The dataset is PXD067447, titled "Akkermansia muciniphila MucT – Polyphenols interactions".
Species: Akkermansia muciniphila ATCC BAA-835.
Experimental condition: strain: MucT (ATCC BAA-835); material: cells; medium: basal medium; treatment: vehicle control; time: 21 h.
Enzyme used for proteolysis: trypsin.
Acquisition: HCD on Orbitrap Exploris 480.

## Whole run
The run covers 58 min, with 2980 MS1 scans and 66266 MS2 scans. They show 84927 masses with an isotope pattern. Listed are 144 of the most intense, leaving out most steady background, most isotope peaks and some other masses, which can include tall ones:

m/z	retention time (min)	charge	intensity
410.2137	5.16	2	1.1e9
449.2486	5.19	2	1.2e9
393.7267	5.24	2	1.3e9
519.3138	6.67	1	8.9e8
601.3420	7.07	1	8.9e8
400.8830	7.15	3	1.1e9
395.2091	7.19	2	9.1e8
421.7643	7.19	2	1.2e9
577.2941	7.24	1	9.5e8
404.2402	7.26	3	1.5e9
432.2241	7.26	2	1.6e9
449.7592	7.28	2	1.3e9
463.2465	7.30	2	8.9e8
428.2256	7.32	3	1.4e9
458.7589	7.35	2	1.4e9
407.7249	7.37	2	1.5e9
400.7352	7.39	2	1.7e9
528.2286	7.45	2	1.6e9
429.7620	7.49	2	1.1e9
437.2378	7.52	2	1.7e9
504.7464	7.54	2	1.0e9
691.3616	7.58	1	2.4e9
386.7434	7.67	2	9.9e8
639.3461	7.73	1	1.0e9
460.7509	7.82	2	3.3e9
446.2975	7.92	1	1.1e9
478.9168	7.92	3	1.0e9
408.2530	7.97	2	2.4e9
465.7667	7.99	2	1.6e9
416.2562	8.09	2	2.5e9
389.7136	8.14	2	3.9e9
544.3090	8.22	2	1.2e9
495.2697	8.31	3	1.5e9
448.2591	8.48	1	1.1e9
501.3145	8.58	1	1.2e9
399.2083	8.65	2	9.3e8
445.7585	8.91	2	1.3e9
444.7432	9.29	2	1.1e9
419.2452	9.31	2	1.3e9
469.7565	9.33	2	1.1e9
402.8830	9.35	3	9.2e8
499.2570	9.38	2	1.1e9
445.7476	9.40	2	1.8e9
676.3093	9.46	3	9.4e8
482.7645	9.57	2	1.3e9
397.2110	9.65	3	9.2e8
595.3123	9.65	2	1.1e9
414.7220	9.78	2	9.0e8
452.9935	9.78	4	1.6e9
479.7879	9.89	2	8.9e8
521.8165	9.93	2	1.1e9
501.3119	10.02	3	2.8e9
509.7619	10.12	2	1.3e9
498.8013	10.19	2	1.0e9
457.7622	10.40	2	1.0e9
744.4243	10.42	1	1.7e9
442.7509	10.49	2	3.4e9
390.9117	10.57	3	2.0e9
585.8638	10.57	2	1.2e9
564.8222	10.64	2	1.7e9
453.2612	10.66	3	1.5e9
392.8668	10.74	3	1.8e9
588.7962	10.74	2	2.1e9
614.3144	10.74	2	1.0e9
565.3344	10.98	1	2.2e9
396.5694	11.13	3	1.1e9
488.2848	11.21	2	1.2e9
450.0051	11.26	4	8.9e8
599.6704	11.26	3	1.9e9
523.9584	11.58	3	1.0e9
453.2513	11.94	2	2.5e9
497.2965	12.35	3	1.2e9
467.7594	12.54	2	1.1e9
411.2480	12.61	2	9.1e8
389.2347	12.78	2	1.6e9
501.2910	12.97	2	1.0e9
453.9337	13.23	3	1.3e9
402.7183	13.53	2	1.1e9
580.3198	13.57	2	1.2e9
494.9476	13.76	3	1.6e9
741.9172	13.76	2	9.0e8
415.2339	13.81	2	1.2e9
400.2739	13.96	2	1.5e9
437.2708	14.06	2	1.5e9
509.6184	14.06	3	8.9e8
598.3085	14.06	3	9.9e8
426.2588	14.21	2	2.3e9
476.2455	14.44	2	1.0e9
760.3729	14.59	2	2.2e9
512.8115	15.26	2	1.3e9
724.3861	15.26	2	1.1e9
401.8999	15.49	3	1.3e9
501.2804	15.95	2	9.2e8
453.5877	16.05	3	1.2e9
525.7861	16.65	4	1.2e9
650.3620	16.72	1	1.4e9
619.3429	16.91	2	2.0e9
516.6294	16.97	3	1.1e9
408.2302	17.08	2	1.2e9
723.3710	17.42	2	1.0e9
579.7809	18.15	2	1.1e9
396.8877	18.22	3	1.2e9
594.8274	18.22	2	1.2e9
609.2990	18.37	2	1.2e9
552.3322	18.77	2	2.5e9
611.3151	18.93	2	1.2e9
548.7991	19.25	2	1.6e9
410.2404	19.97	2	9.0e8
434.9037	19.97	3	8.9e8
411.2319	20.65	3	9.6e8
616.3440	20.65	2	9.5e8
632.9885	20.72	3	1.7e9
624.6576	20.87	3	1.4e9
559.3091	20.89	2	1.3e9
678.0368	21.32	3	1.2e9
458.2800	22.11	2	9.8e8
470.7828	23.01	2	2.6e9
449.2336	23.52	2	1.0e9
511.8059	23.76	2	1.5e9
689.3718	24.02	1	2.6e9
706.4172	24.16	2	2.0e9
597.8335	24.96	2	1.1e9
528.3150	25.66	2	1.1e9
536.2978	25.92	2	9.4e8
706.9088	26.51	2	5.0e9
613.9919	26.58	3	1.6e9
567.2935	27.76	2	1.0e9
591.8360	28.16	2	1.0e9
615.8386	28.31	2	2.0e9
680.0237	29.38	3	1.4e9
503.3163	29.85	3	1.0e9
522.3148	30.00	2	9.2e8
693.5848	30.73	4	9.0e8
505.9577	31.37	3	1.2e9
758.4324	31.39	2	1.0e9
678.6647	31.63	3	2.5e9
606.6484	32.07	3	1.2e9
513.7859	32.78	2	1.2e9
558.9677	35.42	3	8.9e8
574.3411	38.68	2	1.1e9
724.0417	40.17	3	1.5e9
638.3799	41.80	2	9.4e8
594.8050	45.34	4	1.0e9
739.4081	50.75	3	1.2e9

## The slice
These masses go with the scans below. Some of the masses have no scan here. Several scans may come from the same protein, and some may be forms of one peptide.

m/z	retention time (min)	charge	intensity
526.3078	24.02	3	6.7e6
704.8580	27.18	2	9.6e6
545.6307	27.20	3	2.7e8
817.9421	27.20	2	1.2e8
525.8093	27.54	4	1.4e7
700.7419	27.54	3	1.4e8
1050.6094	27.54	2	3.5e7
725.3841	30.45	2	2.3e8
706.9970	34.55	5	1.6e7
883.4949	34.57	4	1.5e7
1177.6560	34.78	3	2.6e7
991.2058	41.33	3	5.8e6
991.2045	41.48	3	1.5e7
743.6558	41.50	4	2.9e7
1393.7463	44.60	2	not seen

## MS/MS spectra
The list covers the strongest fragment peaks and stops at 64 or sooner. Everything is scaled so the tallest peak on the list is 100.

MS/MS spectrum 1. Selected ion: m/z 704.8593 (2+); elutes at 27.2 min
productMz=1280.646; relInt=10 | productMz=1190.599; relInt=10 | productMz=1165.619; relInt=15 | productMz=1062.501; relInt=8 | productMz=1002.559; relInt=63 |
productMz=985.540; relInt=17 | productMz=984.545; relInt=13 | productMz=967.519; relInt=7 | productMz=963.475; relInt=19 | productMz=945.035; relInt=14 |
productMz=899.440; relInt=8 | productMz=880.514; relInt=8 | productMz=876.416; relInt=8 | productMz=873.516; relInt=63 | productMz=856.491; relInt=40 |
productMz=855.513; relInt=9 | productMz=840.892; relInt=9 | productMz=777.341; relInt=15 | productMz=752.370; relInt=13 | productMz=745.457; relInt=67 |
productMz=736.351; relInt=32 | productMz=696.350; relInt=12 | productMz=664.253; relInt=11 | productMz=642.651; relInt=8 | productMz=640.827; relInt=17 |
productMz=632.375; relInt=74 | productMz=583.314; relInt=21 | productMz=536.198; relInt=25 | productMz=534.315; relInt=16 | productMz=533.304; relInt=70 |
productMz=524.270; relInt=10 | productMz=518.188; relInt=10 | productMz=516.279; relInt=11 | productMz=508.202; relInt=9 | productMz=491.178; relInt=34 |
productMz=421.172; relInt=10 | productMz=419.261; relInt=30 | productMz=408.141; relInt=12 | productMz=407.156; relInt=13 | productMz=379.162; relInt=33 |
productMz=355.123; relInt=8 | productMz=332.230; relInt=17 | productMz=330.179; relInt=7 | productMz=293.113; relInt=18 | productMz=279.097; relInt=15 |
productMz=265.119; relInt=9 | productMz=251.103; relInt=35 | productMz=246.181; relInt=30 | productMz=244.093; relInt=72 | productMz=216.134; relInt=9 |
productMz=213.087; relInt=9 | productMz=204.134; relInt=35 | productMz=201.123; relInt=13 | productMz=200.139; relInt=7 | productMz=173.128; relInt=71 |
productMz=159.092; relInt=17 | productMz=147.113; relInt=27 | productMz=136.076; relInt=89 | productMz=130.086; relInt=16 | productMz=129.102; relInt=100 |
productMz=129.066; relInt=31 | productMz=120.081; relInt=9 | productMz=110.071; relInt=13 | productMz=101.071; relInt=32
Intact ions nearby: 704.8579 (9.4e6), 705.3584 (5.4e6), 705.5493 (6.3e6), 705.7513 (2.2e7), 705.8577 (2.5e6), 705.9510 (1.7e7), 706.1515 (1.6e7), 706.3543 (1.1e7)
First choice: GADYEQLVNSKGK - 0.99
Ions assigned:
m/z 147.113: y1
m/z 204.134: y2
m/z 332.230: y3
m/z 419.261: y4
m/z 533.304: y5
m/z 632.375: y6
m/z 745.457: y7
m/z 873.516: y8
m/z 1002.559: y9
m/z 1165.619: y10
m/z 583.314: y10 2+
m/z 1280.646: y11
m/z 640.827: y11 2+
m/z 129.066: b2
m/z 244.093: b3
m/z 407.156: b4
m/z 536.198: b5
m/z 664.253: b6
m/z 777.341: b7
m/z 876.416: b8
m/z 129.102: y1-H2O
m/z 130.086: y1-NH3
m/z 516.279: y5-NH3
m/z 855.513: y8-H2O
m/z 856.491: y8-NH3
m/z 984.545: y9-H2O
m/z 985.540: y9-NH3
m/z 518.188: b5-H2O
m/z 101.071: a2
m/z 379.162: a4
m/z 508.202: a5
m/z 696.350: precursor-NH3 2+
m/z 216.134: int(SK)
m/z 251.103: int(DY-CO)
m/z 265.119: int(YE-CO)
m/z 279.097: int(DY)
m/z 293.113: int(YE)
m/z 330.179: int(NSK)
m/z 408.141: int(DYE)
m/z 421.172: int(YEQ)
m/z 136.076: imm(Y)

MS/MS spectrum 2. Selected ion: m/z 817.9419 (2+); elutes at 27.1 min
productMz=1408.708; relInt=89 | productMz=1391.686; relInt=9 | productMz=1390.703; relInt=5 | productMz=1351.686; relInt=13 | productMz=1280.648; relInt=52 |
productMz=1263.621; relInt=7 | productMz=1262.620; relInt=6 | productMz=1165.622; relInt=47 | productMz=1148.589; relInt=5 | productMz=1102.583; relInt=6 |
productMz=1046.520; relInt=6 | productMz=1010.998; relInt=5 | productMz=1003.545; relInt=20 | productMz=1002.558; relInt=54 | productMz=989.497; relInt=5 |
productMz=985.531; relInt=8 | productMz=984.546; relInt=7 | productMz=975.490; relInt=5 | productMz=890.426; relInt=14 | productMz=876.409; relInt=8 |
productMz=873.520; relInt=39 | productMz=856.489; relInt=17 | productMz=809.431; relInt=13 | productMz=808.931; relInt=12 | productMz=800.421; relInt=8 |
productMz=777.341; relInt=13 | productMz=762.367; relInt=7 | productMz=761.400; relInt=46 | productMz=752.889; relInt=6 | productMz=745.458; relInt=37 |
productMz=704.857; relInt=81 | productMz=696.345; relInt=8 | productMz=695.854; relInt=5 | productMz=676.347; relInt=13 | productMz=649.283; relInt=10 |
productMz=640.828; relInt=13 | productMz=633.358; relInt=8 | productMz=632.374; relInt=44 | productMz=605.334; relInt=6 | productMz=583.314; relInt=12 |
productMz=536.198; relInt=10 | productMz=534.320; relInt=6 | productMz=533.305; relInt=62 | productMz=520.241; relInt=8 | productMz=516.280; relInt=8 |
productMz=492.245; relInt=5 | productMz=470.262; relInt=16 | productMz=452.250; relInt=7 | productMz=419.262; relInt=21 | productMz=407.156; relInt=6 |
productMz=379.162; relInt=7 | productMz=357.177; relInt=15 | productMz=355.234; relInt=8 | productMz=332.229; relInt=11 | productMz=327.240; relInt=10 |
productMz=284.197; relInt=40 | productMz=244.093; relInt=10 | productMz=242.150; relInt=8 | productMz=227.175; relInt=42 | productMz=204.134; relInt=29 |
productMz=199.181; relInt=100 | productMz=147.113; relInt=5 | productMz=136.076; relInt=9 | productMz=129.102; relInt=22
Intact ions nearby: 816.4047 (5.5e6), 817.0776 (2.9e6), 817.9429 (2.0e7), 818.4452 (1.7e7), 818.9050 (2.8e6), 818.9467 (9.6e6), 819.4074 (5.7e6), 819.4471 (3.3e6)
Against scan 1, this peptide measures about 226.17 Da heavier. The two peak together, so the shorter may have broken off the longer in the ion source. Shared peaks include that scan's y6, y7, y8, y9, y10, y10 2+, y11 and y11 2+. Shifted by that mass: scan 1's b2 to 355.234 (b4 here), b3 to 470.262 (b5 here), b5 to 762.367 (b7 here), b6 to 890.426 (b8 here), b8 to 1102.583 (b10 here).
First choice: LLGADYEQLVNSKGK - 0.99
Ions assigned:
m/z 147.113: y1
m/z 204.134: y2
m/z 332.229: y3
m/z 419.262: y4
m/z 533.305: y5
m/z 632.374: y6
m/z 745.458: y7
m/z 873.520: y8
m/z 1002.558: y9
m/z 1165.622: y10
m/z 583.314: y10 2+
m/z 1280.648: y11
m/z 640.828: y11 2+
m/z 1351.686: y12
m/z 676.347: y12 2+
m/z 1408.708: y13
m/z 704.857: y13 2+
m/z 761.400: y14 2+
m/z 227.175: b2
m/z 284.197: b3
m/z 355.234: b4
m/z 470.262: b5
m/z 762.367: b7
m/z 890.426: b8
m/z 1102.583: b10
m/z 129.102: y1-H2O
m/z 516.280: y5-NH3
m/z 856.489: y8-NH3
m/z 984.546: y9-H2O
m/z 985.531: y9-NH3
m/z 1148.589: y10-NH3
m/z 1263.621: y11-NH3
m/z 1390.703: y13-H2O
m/z 1391.686: y13-NH3
m/z 695.854: y13-H2O 2+
m/z 696.345: y13-NH3 2+
m/z 752.889: y14-NH3 2+
m/z 452.250: b5-H2O
m/z 199.181: a2
m/z 327.240: a4
m/z 808.931: precursor-H2O 2+
m/z 809.431: precursor-NH3 2+
m/z 242.150: int(QL)
m/z 244.093: int(GAD)
m/z 357.177: int(LGAD)
m/z 407.156: int(GADY)
m/z 536.198: int(DYEQ)
m/z 136.076: imm(Y)

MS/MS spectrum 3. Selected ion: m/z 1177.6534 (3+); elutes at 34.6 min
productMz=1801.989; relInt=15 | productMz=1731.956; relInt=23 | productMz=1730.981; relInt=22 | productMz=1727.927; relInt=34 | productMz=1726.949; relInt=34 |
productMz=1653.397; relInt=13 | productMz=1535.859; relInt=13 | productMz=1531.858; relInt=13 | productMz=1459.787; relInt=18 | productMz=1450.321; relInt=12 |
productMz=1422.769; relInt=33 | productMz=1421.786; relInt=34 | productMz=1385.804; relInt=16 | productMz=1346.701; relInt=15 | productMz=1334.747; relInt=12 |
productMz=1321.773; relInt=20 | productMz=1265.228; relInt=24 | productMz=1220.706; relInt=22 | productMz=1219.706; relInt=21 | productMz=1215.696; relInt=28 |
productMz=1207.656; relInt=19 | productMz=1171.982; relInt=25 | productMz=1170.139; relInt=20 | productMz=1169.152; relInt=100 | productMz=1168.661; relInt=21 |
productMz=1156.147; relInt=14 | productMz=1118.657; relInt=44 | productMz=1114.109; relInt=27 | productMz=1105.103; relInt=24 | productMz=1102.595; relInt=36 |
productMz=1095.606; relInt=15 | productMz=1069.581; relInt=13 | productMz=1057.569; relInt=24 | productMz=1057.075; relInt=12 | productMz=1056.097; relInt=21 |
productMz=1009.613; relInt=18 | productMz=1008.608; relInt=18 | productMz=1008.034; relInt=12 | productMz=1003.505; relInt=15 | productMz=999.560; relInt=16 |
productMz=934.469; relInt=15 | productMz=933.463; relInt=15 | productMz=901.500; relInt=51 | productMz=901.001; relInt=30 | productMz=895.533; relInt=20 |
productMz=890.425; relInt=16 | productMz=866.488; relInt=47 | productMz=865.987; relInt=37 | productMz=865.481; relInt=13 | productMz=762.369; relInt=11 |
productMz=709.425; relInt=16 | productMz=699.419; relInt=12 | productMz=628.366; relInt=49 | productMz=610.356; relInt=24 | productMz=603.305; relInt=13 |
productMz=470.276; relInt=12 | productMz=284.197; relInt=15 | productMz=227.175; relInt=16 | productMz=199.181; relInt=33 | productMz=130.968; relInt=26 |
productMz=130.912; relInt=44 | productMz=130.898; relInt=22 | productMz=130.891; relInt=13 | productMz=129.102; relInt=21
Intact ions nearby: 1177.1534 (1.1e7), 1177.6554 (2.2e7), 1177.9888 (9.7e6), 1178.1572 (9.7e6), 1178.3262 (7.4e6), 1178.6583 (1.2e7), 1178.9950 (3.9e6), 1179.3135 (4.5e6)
Relative to scan 2, the neutral mass is about 1896.07 Da heavier. Shared peaks include scan 2's b2, b3, b7, b8 and b10.
First choice: LLGADYEQLVNSKGKIAPVISDTPVNVSFKVTK - 0.90
Ions assigned:
m/z 709.425: y6
m/z 1118.657: y10
m/z 1219.706: y11
m/z 610.356: y11 2+
m/z 1334.747: y12
m/z 1421.786: y13
m/z 1730.981: y16
m/z 865.987: y16 2+
m/z 1801.989: y17
m/z 901.500: y17 2+
m/z 227.175: b2
m/z 284.197: b3
m/z 762.369: b7
m/z 890.425: b8
m/z 1003.505: b9
m/z 1102.595: b10
m/z 865.481: b16 2+
m/z 901.001: b17 2+
m/z 129.102: y1-H2O
m/z 199.181: a2
m/z 1171.982: precursor-NH3 3+
m/z 866.488: y16 2+ 13C
m/z 1220.706: y11 13C
Another precursor seems to contribute: KLVEGTPAVILEAVSKDEANAAK (2+, m/z 1177.16): b6 628.366, y9 933.463, b10 1008.608, b13 1321.773

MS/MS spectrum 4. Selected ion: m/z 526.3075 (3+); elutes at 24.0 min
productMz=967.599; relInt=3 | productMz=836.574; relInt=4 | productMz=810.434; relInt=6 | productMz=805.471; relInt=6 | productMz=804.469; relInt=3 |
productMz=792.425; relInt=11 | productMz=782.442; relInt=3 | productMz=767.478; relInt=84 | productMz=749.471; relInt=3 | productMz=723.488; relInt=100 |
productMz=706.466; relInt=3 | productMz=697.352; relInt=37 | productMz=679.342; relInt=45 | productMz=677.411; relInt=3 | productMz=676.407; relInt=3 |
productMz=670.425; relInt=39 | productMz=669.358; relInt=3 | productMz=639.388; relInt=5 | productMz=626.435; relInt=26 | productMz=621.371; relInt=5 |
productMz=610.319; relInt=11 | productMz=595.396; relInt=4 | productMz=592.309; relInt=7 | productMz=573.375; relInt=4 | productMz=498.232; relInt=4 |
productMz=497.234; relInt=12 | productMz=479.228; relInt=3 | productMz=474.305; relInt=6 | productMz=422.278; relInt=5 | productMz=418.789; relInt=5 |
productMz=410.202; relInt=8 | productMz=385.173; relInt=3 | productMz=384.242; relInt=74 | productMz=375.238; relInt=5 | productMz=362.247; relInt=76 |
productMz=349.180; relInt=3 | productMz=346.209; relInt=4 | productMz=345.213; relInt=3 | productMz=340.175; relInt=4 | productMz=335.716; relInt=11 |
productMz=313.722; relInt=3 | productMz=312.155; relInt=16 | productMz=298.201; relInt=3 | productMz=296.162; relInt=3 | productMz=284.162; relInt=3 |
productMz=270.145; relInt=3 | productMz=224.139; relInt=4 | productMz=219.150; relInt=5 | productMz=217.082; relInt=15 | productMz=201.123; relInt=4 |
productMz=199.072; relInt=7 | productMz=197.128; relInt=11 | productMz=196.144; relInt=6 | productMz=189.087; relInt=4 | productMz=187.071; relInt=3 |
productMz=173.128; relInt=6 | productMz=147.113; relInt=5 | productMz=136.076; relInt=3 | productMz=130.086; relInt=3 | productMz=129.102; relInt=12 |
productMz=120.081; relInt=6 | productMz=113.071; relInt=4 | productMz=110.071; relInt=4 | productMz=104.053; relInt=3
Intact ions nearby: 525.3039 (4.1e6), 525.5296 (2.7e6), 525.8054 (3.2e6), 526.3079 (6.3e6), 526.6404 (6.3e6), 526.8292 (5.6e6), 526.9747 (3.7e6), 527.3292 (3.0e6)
First choice: QIADS[-18.0106]LSIPPVKAGAK - 0.55 or QIAD[-18.0106]SLSIPPVKAGAK - 0.35
The doubt is over which residue is modified.
Ions assigned, assuming the first:
m/z 147.113: y1
m/z 346.209: y4
m/z 474.305: y5
m/z 573.375: y6
m/z 670.425: y7
m/z 335.716: y7 2+
m/z 767.478: y8
m/z 384.242: y8 2+
m/z 967.599: y10
m/z 497.234: b5
m/z 610.319: b6
m/z 697.352: b7
m/z 810.434: b8
m/z 129.102: y1-H2O
m/z 130.086: y1-NH3
m/z 201.123: y2-NH3
m/z 224.139: b2-H2O
m/z 296.162: b3-NH3
m/z 410.202: b4-H2O
m/z 479.228: b5-H2O
m/z 592.309: b6-H2O
m/z 679.342: b7-H2O
m/z 792.425: b8-H2O
m/z 669.358: a7
m/z 782.442: a8
m/z 187.071: int(AD)
m/z 197.128: int(PV)
m/z 270.145: int(S[-18.0106]LS)
m/z 385.173: int(DS[-18.0106]LS)
m/z 422.278: int(PPVK)

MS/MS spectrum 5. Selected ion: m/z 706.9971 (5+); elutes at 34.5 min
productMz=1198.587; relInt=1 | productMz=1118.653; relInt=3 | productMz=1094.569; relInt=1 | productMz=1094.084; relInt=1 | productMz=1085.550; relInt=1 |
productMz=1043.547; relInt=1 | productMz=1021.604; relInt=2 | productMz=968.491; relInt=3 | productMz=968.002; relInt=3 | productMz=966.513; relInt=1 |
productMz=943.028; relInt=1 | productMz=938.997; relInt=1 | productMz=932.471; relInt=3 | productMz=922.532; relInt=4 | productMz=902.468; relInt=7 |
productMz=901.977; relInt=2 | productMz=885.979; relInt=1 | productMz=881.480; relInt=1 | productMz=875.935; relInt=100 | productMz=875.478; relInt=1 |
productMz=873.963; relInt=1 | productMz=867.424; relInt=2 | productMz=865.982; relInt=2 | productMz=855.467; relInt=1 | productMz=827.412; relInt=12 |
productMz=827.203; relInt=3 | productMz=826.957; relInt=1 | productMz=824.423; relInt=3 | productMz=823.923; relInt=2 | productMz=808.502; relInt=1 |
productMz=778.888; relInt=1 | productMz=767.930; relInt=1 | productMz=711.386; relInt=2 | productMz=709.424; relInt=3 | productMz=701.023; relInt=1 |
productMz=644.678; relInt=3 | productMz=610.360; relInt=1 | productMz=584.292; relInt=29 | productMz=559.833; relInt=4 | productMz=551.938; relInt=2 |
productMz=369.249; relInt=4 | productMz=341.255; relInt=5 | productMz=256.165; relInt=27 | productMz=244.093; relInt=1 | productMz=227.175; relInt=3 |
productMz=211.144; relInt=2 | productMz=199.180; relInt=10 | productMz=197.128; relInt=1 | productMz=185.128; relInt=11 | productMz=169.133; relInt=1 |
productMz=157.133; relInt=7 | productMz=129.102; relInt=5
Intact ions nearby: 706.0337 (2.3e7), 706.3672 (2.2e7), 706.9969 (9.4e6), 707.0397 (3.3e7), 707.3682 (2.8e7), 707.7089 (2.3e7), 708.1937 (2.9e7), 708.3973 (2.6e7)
Same neutral mass as scan 3, at another charge and at about the same time. Shared peaks include that scan's b2, y6, y10, y11 2+ and y16 2+.
First choice: LLGADYEQLVNSKGKIAPVISDTPVNVSFKVTK - 0.90
Ions assigned:
m/z 709.424: y6
m/z 808.502: y7
m/z 922.532: y8
m/z 1021.604: y9
m/z 1118.653: y10
m/z 559.833: y10 2+
m/z 610.360: y11 2+
m/z 711.386: y13 2+
m/z 767.930: y14 2+
m/z 865.982: y16 2+
m/z 227.175: b2
m/z 129.102: y1-H2O
m/z 1085.550: b10-NH3
m/z 1198.587: b11-H2O
m/z 199.180: a2

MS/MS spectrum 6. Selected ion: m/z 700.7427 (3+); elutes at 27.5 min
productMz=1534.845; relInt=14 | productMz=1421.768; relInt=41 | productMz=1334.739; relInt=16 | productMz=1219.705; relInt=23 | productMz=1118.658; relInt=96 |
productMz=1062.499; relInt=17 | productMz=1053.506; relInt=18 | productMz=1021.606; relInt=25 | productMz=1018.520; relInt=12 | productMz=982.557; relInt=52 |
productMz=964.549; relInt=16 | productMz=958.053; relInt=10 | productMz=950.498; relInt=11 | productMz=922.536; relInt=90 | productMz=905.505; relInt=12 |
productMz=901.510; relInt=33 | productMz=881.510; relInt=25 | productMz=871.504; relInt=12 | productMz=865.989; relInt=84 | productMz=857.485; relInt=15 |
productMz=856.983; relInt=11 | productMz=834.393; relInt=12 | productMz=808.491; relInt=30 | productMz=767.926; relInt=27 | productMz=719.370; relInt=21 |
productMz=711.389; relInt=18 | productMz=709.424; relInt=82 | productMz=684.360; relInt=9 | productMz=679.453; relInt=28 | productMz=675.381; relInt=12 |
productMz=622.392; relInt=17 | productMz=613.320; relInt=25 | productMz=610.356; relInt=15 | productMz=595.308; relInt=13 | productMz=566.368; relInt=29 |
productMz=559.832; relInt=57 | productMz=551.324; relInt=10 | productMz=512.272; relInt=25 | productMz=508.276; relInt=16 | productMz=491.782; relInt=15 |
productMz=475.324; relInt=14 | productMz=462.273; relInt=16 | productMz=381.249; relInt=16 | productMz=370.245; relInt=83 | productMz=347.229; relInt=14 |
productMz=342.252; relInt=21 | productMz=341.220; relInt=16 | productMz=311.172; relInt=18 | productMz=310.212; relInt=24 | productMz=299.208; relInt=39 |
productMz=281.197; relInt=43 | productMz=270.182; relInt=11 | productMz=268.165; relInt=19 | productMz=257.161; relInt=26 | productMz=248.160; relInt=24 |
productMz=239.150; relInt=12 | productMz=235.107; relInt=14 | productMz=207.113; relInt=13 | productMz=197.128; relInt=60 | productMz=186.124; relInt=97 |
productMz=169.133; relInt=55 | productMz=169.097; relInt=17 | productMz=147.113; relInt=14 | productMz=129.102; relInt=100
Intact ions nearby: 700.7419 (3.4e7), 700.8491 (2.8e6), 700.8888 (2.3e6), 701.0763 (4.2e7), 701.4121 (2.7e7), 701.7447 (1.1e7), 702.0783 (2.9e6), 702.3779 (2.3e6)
Compared with scan 3, the neutral mass is about 1430.73 Da lighter. Shared peaks include that scan's y6, y10, y11, y11 2+, y12, y13, y16 2+ and y17 2+.
First choice: GKIAPVISDTPVNVSFKVTK - 0.99
Ions assigned:
m/z 147.113: y1
m/z 248.160: y2
m/z 347.229: y3
m/z 475.324: y4
m/z 622.392: y5
m/z 709.424: y6
m/z 808.491: y7
m/z 922.536: y8
m/z 1021.606: y9
m/z 1118.658: y10
m/z 559.832: y10 2+
m/z 1219.705: y11
m/z 610.356: y11 2+
m/z 1334.739: y12
m/z 1421.768: y13
m/z 711.389: y13 2+
m/z 1534.845: y14
m/z 767.926: y14 2+
m/z 865.989: y16 2+
m/z 901.510: y17 2+
m/z 958.053: y18 2+
m/z 186.124: b2
m/z 299.208: b3
m/z 370.245: b4
m/z 566.368: b6
m/z 679.453: b7
m/z 881.510: b9
m/z 982.557: b10
m/z 491.782: b10 2+
m/z 129.102: y1-H2O
m/z 905.505: y8-NH3
m/z 551.324: y10-NH3 2+
m/z 856.983: y16-H2O 2+
m/z 169.097: b2-NH3
m/z 281.197: b3-H2O
m/z 964.549: b10-H2O
m/z 342.252: a4
m/z 169.133: int(PV-CO)
m/z 197.128: int(PV)
m/z 207.113: int(SF-CO)
m/z 235.107: int(SF)
m/z 268.165: int(APV)
m/z 310.212: int(PVI)
m/z 311.172: int(PVN)
m/z 381.249: int(IAPV)
m/z 462.273: int(VSFK)
m/z 512.272: int(PVISD)
m/z 613.320: int(PVISDT)
m/z 857.485: y16-H2O 2+ 13C
Another precursor seems to contribute: VAVLAIDPSSSVSR (2+, m/z 700.89): b3 270.182, y7 719.370, y8 834.393, y10 1018.520

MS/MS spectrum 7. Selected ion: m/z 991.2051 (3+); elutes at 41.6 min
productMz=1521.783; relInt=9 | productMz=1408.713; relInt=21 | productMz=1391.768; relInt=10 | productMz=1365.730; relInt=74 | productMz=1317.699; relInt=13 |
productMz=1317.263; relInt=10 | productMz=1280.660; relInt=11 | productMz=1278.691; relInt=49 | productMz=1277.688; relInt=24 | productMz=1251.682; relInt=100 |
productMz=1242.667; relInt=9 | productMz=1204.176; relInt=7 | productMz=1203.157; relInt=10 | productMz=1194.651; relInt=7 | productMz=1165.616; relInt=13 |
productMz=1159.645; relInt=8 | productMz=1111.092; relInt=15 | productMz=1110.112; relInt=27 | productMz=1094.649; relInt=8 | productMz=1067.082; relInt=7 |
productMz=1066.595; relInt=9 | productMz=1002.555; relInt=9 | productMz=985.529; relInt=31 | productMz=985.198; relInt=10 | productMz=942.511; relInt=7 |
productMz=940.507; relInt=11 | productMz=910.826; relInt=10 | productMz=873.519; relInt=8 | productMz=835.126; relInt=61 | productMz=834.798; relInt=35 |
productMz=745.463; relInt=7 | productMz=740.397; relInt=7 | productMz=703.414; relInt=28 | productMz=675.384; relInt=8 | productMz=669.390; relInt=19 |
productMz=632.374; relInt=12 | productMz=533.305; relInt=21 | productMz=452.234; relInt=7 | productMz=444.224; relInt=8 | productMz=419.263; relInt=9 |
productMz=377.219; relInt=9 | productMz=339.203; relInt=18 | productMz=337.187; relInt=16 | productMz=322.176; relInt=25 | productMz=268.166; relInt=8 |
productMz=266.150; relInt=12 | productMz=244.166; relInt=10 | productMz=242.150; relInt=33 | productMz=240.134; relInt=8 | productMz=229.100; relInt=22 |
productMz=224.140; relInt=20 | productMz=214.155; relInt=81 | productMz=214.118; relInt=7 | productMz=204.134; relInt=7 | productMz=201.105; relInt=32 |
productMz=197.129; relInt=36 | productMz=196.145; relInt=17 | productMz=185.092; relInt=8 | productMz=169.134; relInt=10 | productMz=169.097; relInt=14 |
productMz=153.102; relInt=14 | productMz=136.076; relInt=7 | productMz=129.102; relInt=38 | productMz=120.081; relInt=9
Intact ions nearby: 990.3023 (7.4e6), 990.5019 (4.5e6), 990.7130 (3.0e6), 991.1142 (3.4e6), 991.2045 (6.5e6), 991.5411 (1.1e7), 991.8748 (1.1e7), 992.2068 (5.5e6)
Compared with scan 2, the neutral mass is about 1336.72 Da heavier. Shared peaks include scan 2's y5, y6, y7, y8, y9, y10, y11 and y13. Moved by the same mass, divided by the ion's charge: that scan's y10 2+ to 1251.682 (y24 2+ here).
First choice: QLPMPSVSGAQIKLLGADYEQLVNSKGK - 0.99
Ions assigned:
m/z 204.134: y2
m/z 419.263: y4
m/z 533.305: y5
m/z 632.374: y6
m/z 745.463: y7
m/z 873.519: y8
m/z 1002.555: y9
m/z 1165.616: y10
m/z 1280.660: y11
m/z 1408.713: y13
m/z 1521.783: y14
m/z 1066.595: y20 2+
m/z 1110.112: y21 2+
m/z 1159.645: y22 2+
m/z 1203.157: y23 2+
m/z 1251.682: y24 2+
m/z 1365.730: y26 2+
m/z 910.826: y26 3+
m/z 242.150: b2
m/z 339.203: b3
m/z 985.529: b19 2+
m/z 129.102: y1-H2O
m/z 1194.651: y23-NH3 2+
m/z 1242.667: y24-H2O 2+
m/z 224.140: b2-H2O
m/z 322.176: b3-NH3
m/z 452.234: b4-H2O
m/z 214.155: a2
m/z 985.198: precursor-H2O 3+
m/z 185.092: int(PS)
m/z 201.105: int(PM-CO)
m/z 214.118: int(VN)
m/z 229.100: int(PM)
m/z 136.076: imm(Y)

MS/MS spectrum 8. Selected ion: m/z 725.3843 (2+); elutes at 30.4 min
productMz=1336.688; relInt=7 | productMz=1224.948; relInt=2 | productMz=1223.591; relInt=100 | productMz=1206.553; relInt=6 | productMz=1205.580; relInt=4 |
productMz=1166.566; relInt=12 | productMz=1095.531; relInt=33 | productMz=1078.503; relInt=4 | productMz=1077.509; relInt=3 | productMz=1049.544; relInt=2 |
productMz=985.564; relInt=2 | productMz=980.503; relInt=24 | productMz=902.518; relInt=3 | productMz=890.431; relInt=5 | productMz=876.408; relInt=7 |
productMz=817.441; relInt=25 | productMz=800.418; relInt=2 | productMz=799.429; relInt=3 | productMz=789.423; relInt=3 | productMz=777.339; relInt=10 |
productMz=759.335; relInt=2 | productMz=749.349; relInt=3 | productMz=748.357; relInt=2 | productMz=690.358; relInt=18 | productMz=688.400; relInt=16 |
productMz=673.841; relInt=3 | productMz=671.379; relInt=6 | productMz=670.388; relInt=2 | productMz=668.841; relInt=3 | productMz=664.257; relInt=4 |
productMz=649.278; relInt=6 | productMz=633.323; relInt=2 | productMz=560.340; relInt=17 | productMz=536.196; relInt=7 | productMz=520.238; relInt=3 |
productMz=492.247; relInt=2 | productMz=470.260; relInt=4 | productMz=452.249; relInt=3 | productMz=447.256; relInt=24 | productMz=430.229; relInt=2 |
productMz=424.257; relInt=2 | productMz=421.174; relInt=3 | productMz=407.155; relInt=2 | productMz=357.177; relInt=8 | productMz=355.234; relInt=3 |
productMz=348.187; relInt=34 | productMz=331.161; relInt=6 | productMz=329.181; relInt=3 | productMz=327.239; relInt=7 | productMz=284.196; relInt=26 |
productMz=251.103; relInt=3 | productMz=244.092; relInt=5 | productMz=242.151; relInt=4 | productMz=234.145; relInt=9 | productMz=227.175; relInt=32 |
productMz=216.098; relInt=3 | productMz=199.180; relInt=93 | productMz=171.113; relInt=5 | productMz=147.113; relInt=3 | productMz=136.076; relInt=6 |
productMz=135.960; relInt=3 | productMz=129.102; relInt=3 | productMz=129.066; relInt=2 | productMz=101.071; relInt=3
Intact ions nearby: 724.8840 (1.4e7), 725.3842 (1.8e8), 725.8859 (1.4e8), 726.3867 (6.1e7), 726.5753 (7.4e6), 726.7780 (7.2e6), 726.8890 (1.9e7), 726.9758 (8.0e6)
Against scan 2, the neutral mass is about 185.12 Da lighter. Shared peaks include scan 2's b2, b3, b4, b5, b8 and y1. Shifted by that mass: that scan's y4 to 234.145 (y2 here), y5 to 348.187 (y3 here), y6 to 447.256 (y4 here), y7 to 560.340 (y5 here), y8 to 688.400 (y6 here).
First choice: LLGADYEQLVNSK - 0.99
Ions assigned:
m/z 147.113: y1
m/z 234.145: y2
m/z 348.187: y3
m/z 447.256: y4
m/z 560.340: y5
m/z 688.400: y6
m/z 817.441: y7
m/z 980.503: y8
m/z 1095.531: y9
m/z 1166.566: y10
m/z 1223.591: y11
m/z 668.841: y12 2+
m/z 227.175: b2
m/z 284.196: b3
m/z 355.234: b4
m/z 470.260: b5
m/z 633.323: b6
m/z 890.431: b8
m/z 129.102: y1-H2O
m/z 331.161: y3-NH3
m/z 430.229: y4-NH3
m/z 670.388: y6-H2O
m/z 799.429: y7-H2O
m/z 800.418: y7-NH3
m/z 1078.503: y9-NH3
m/z 1205.580: y11-H2O
m/z 1206.553: y11-NH3
m/z 452.249: b5-H2O
m/z 199.180: a2
m/z 327.239: a4
m/z 129.066: int(GA)
m/z 171.113: int(LG)
m/z 242.151: int(QL)
m/z 244.092: int(GAD)
m/z 357.177: int(LGAD)
m/z 407.155: int(GADY)
m/z 421.174: int(YEQ)
m/z 536.196: int(DYEQ)
m/z 101.071: imm(Q)
m/z 136.076: imm(Y)

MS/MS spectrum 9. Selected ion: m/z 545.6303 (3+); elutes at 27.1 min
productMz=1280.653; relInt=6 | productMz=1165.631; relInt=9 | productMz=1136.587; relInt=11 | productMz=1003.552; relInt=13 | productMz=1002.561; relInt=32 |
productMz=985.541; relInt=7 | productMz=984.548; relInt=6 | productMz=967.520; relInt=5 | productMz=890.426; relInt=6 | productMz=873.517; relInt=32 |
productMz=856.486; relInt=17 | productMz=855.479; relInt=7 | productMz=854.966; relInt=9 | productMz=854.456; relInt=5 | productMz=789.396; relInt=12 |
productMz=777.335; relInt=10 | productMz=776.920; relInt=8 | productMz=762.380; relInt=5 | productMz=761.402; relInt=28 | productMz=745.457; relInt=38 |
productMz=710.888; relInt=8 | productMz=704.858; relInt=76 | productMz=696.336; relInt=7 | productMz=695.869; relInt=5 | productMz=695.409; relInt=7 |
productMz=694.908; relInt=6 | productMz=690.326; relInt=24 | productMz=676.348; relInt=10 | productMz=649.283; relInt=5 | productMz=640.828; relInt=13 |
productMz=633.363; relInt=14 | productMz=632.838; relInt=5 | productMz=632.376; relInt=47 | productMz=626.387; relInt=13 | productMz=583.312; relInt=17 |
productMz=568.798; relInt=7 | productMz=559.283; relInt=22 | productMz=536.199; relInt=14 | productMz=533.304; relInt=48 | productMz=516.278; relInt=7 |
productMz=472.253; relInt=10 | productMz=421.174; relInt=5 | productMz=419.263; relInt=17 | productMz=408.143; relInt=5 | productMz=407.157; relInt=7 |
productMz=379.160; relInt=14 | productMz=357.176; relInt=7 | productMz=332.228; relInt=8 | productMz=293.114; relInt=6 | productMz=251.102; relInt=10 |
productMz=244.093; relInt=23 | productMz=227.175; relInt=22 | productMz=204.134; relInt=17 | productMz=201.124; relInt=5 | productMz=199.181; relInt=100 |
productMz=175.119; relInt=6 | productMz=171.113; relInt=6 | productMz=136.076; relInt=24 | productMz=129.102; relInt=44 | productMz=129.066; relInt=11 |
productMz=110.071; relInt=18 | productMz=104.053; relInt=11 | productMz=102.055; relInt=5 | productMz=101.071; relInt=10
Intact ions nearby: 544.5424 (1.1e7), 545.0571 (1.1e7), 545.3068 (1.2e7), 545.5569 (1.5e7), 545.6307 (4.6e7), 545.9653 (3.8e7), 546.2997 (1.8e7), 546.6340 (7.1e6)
Same neutral mass as scan 2, at another charge and at about the same time. Shared peaks include that scan's y9, y10, y10 2+, y11, y11 2+, y12 2+, y13 2+ and y14 2+.
First choice: LLGADYEQLVNSKGK - 0.99
Ions assigned:
m/z 204.134: y2
m/z 332.228: y3
m/z 419.263: y4
m/z 533.304: y5
m/z 632.376: y6
m/z 745.457: y7
m/z 873.517: y8
m/z 1002.561: y9
m/z 1165.631: y10
m/z 583.312: y10 2+
m/z 1280.653: y11
m/z 640.828: y11 2+
m/z 676.348: y12 2+
m/z 704.858: y13 2+
m/z 761.402: y14 2+
m/z 227.175: b2
m/z 890.426: b8
m/z 129.102: y1-H2O
m/z 516.278: y5-NH3
m/z 856.486: y8-NH3
m/z 984.548: y9-H2O
m/z 985.541: y9-NH3
m/z 199.181: a2
m/z 129.066: int(GA)
m/z 171.113: int(LG)
m/z 244.093: int(GAD)
m/z 293.114: int(YE)
m/z 357.176: int(LGAD)
m/z 407.157: int(GADY)
m/z 408.143: int(DYE)
m/z 421.174: int(YEQ)
m/z 536.199: int(DYEQ)
m/z 101.071: imm(Q)
m/z 102.055: imm(E)
m/z 136.076: imm(Y)
Another precursor seems to contribute: KDLIGVMGVKPIHVMSPAER (4+, m/z 545.05): y1 175.119, y4 472.253, y5 559.283, b6 626.387, y6 690.326, y7 789.396, y10 1136.587

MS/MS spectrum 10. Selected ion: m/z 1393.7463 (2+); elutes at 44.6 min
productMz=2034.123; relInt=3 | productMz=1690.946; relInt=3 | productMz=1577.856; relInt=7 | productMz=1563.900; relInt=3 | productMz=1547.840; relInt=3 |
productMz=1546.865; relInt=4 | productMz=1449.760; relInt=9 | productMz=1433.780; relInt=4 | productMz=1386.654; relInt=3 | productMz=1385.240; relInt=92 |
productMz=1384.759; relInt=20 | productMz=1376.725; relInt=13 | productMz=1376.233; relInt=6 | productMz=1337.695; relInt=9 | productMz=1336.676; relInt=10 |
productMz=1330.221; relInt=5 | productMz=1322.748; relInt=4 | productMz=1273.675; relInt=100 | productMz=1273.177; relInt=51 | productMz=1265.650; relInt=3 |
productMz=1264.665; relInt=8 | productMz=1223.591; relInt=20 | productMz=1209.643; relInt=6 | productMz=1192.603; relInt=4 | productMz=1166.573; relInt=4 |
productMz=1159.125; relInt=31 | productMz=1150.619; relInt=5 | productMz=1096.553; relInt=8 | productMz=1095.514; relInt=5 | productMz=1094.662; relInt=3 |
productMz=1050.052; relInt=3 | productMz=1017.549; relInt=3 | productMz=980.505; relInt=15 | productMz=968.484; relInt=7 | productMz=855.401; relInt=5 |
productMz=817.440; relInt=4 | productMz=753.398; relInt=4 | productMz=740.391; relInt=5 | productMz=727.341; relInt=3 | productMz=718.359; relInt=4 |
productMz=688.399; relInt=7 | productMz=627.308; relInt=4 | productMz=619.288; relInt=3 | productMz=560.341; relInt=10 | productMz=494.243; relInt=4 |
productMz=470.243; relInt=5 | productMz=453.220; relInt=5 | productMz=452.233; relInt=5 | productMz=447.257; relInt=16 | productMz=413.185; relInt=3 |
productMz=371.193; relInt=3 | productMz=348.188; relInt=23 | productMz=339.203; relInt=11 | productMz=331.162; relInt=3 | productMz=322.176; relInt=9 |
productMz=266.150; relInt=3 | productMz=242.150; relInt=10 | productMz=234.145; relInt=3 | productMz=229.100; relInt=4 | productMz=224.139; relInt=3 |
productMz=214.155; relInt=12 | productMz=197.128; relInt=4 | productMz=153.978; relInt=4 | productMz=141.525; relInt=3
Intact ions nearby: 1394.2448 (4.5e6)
Against scan 7, this peptide measures about 185.12 Da lighter. The peaks in common include that scan's b2 and b3. Moved by the same mass: scan 7's y4 to 234.145 (y2 here), y5 to 348.188 (y3 here), y6 to 447.257 (y4 here), y7 to 560.341 (y5 here), y8 to 688.399 (y6 here).
First choice: QLPMPSVSGAQIKLLGADYEQLVNSK - 0.99
Ions assigned:
m/z 234.145: y2
m/z 348.188: y3
m/z 447.257: y4
m/z 560.341: y5
m/z 688.399: y6
m/z 817.440: y7
m/z 980.505: y8
m/z 1166.573: y10
m/z 1223.591: y11
m/z 1336.676: y12
m/z 1449.760: y13
m/z 1577.856: y14
m/z 1690.946: y15
m/z 1017.549: y19 2+
m/z 1159.125: y22 2+
m/z 1273.177: y24 2+
m/z 242.150: b2
m/z 339.203: b3
m/z 470.243: b4
m/z 753.398: b7
m/z 968.484: b10
m/z 1096.553: b11
m/z 1563.900: b15
m/z 1050.052: b20 2+
m/z 331.162: y3-NH3
m/z 1150.619: y22-NH3 2+
m/z 1264.665: y24-NH3 2+
m/z 224.139: b2-H2O
m/z 322.176: b3-NH3
m/z 452.233: b4-H2O
m/z 453.220: b4-NH3
m/z 1192.603: b12-NH3
m/z 1433.780: b14-NH3
m/z 1546.865: b15-NH3
m/z 214.155: a2
m/z 1385.240: precursor-NH3 2+
m/z 229.100: int(PM)
m/z 371.193: int(EQL)
m/z 413.185: int(PMPS)
m/z 1273.675: y24 2+ 13C

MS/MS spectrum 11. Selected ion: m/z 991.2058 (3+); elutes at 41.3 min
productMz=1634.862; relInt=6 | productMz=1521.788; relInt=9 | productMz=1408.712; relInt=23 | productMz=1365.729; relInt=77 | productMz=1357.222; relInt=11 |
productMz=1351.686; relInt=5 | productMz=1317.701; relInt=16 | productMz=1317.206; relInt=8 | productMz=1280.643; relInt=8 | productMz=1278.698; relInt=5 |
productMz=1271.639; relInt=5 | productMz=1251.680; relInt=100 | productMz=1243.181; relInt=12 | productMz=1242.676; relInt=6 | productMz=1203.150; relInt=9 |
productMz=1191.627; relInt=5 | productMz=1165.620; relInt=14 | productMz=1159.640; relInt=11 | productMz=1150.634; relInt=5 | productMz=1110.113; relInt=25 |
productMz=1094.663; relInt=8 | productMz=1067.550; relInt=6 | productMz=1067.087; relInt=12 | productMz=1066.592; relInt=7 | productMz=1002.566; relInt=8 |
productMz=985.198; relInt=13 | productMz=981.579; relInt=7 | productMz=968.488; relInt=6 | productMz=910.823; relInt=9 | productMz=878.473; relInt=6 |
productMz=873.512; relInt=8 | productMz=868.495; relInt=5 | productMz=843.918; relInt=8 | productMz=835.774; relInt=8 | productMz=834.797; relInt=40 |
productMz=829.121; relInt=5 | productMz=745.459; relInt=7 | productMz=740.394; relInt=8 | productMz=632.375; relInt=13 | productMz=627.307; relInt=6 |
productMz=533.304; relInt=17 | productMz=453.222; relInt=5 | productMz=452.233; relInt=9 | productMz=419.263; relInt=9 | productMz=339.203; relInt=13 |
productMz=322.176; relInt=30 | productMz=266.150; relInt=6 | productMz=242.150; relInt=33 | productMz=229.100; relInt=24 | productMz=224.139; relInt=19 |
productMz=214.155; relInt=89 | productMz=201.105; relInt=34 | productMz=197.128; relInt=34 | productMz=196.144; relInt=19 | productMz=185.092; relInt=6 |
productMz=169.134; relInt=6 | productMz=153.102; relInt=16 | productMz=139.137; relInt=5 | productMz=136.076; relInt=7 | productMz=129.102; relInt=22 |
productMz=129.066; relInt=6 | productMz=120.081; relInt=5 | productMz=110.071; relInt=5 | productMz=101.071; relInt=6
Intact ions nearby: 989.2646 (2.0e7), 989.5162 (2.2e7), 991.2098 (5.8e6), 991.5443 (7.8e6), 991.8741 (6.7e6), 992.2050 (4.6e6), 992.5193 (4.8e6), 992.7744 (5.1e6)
The same precursor as scan 7 and at about the same time. The peaks in common include scan 7's y14, y20 2+, y21 2+, y22 2+, y23 2+, y24 2+, y26 2+ and y26 3+.
First choice: QLPMPSVSGAQIKLLGADYEQLVNSKGK - 0.99
Ions assigned:
m/z 419.263: y4
m/z 533.304: y5
m/z 632.375: y6
m/z 745.459: y7
m/z 873.512: y8
m/z 1002.566: y9
m/z 1165.620: y10
m/z 1280.643: y11
m/z 1351.686: y12
m/z 1408.712: y13
m/z 1521.788: y14
m/z 1634.862: y15
m/z 1066.592: y20 2+
m/z 1110.113: y21 2+
m/z 1159.640: y22 2+
m/z 1203.150: y23 2+
m/z 1251.680: y24 2+
m/z 1317.206: y25 2+
m/z 878.473: y25 3+
m/z 1365.729: y26 2+
m/z 910.823: y26 3+
m/z 242.150: b2
m/z 339.203: b3
m/z 968.488: b10
m/z 129.102: y1-H2O
m/z 1150.634: y22-H2O 2+
m/z 1242.676: y24-H2O 2+
m/z 1243.181: y24-NH3 2+
m/z 1357.222: y26-NH3 2+
m/z 224.139: b2-H2O
m/z 322.176: b3-NH3
m/z 452.233: b4-H2O
m/z 453.222: b4-NH3
m/z 1191.627: b12-H2O
m/z 101.071: a1
m/z 214.155: a2
m/z 985.198: precursor-H2O 3+
m/z 129.066: int(GA)
m/z 185.092: int(PS)
m/z 201.105: int(PM-CO)
m/z 229.100: int(PM)
m/z 136.076: imm(Y)
m/z 1067.087: y20 2+ 13C
m/z 1317.701: y25 2+ 13C

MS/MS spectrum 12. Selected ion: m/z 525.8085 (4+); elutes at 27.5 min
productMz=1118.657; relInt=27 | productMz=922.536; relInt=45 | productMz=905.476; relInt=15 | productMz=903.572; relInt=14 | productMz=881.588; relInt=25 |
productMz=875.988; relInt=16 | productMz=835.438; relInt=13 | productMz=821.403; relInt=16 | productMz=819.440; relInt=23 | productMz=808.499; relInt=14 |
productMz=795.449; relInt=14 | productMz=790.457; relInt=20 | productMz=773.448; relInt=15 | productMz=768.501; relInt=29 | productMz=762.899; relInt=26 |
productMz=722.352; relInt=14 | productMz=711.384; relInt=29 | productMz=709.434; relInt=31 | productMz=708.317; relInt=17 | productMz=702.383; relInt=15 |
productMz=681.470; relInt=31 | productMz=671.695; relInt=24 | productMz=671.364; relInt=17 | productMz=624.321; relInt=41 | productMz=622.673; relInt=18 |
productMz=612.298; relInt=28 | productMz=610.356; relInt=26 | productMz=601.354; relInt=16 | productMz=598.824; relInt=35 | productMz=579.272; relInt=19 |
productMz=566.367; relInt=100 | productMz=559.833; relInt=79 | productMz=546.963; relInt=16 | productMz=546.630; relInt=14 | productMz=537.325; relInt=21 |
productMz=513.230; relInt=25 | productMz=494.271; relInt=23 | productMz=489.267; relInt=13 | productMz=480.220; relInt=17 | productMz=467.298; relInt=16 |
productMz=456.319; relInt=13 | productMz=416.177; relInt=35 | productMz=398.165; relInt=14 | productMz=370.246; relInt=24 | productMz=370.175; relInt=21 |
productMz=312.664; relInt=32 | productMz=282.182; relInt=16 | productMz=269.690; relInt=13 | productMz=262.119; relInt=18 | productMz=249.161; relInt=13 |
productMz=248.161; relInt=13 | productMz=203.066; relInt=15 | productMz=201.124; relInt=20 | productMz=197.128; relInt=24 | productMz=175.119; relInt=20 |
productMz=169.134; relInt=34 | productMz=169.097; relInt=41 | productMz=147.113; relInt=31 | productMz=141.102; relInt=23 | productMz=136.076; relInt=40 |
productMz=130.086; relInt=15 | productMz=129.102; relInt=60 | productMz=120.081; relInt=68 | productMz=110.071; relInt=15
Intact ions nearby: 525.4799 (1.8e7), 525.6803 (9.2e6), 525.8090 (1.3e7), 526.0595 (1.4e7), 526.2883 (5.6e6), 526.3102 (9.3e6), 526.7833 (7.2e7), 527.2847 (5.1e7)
The same neutral mass as scan 6, at another charge and at about the same time. Recurring here: scan 6's y1, y2, y7, y8, y10, y10 2+, y11 2+ and y13 2+.
First choice: GKIAPVISDTPVNVSFKVTK - 0.99
Ions assigned:
m/z 147.113: y1
m/z 248.161: y2
m/z 808.499: y7
m/z 922.536: y8
m/z 1118.657: y10
m/z 559.833: y10 2+
m/z 610.356: y11 2+
m/z 711.384: y13 2+
m/z 370.246: b4
m/z 467.298: b5
m/z 566.367: b6
m/z 129.102: y1-H2O
m/z 130.086: y1-NH3
m/z 601.354: y11-H2O 2+
m/z 702.383: y13-H2O 2+
m/z 169.097: b2-NH3
m/z 282.182: b3-NH3
m/z 141.102: b3-H2O 2+
m/z 120.081: imm(F)

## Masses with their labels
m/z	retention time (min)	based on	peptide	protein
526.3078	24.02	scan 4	QIADS[-18.0106]LSIPPVKAGAK (site uncertain)	Amuc_2136
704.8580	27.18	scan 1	GADYEQLVNSKGK	Amuc_2136
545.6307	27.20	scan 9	LLGADYEQLVNSKGK	Amuc_2136
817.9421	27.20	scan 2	LLGADYEQLVNSKGK	Amuc_2136
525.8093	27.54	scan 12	GKIAPVISDTPVNVSFKVTK	Amuc_2136
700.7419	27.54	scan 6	GKIAPVISDTPVNVSFKVTK	Amuc_2136
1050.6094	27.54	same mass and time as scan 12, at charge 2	GKIAPVISDTPVNVSFKVTK	Amuc_2136
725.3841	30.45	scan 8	LLGADYEQLVNSK	Amuc_2136
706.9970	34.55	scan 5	LLGADYEQLVNSKGKIAPVISDTPVNVSFKVTK	Amuc_2136
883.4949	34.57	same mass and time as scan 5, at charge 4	LLGADYEQLVNSKGKIAPVISDTPVNVSFKVTK	Amuc_2136
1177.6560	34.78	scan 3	LLGADYEQLVNSKGKIAPVISDTPVNVSFKVTK	Amuc_2136
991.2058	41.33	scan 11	QLPMPSVSGAQIKLLGADYEQLVNSKGK	Amuc_2136
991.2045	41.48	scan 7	QLPMPSVSGAQIKLLGADYEQLVNSKGK	Amuc_2136
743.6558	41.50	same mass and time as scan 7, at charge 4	QLPMPSVSGAQIKLLGADYEQLVNSKGK	Amuc_2136
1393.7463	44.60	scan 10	QLPMPSVSGAQIKLLGADYEQLVNSK	Amuc_2136

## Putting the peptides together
- Scans 1, 2, 3, 4, 5, 6, 7, 8, 9, 10, 11 and 12: 8 peptides of Beta-hexosaminidase Amuc_2136 (Amuc_2136, B2UPR7). These scans cover residues 24-85 of its 756 residues.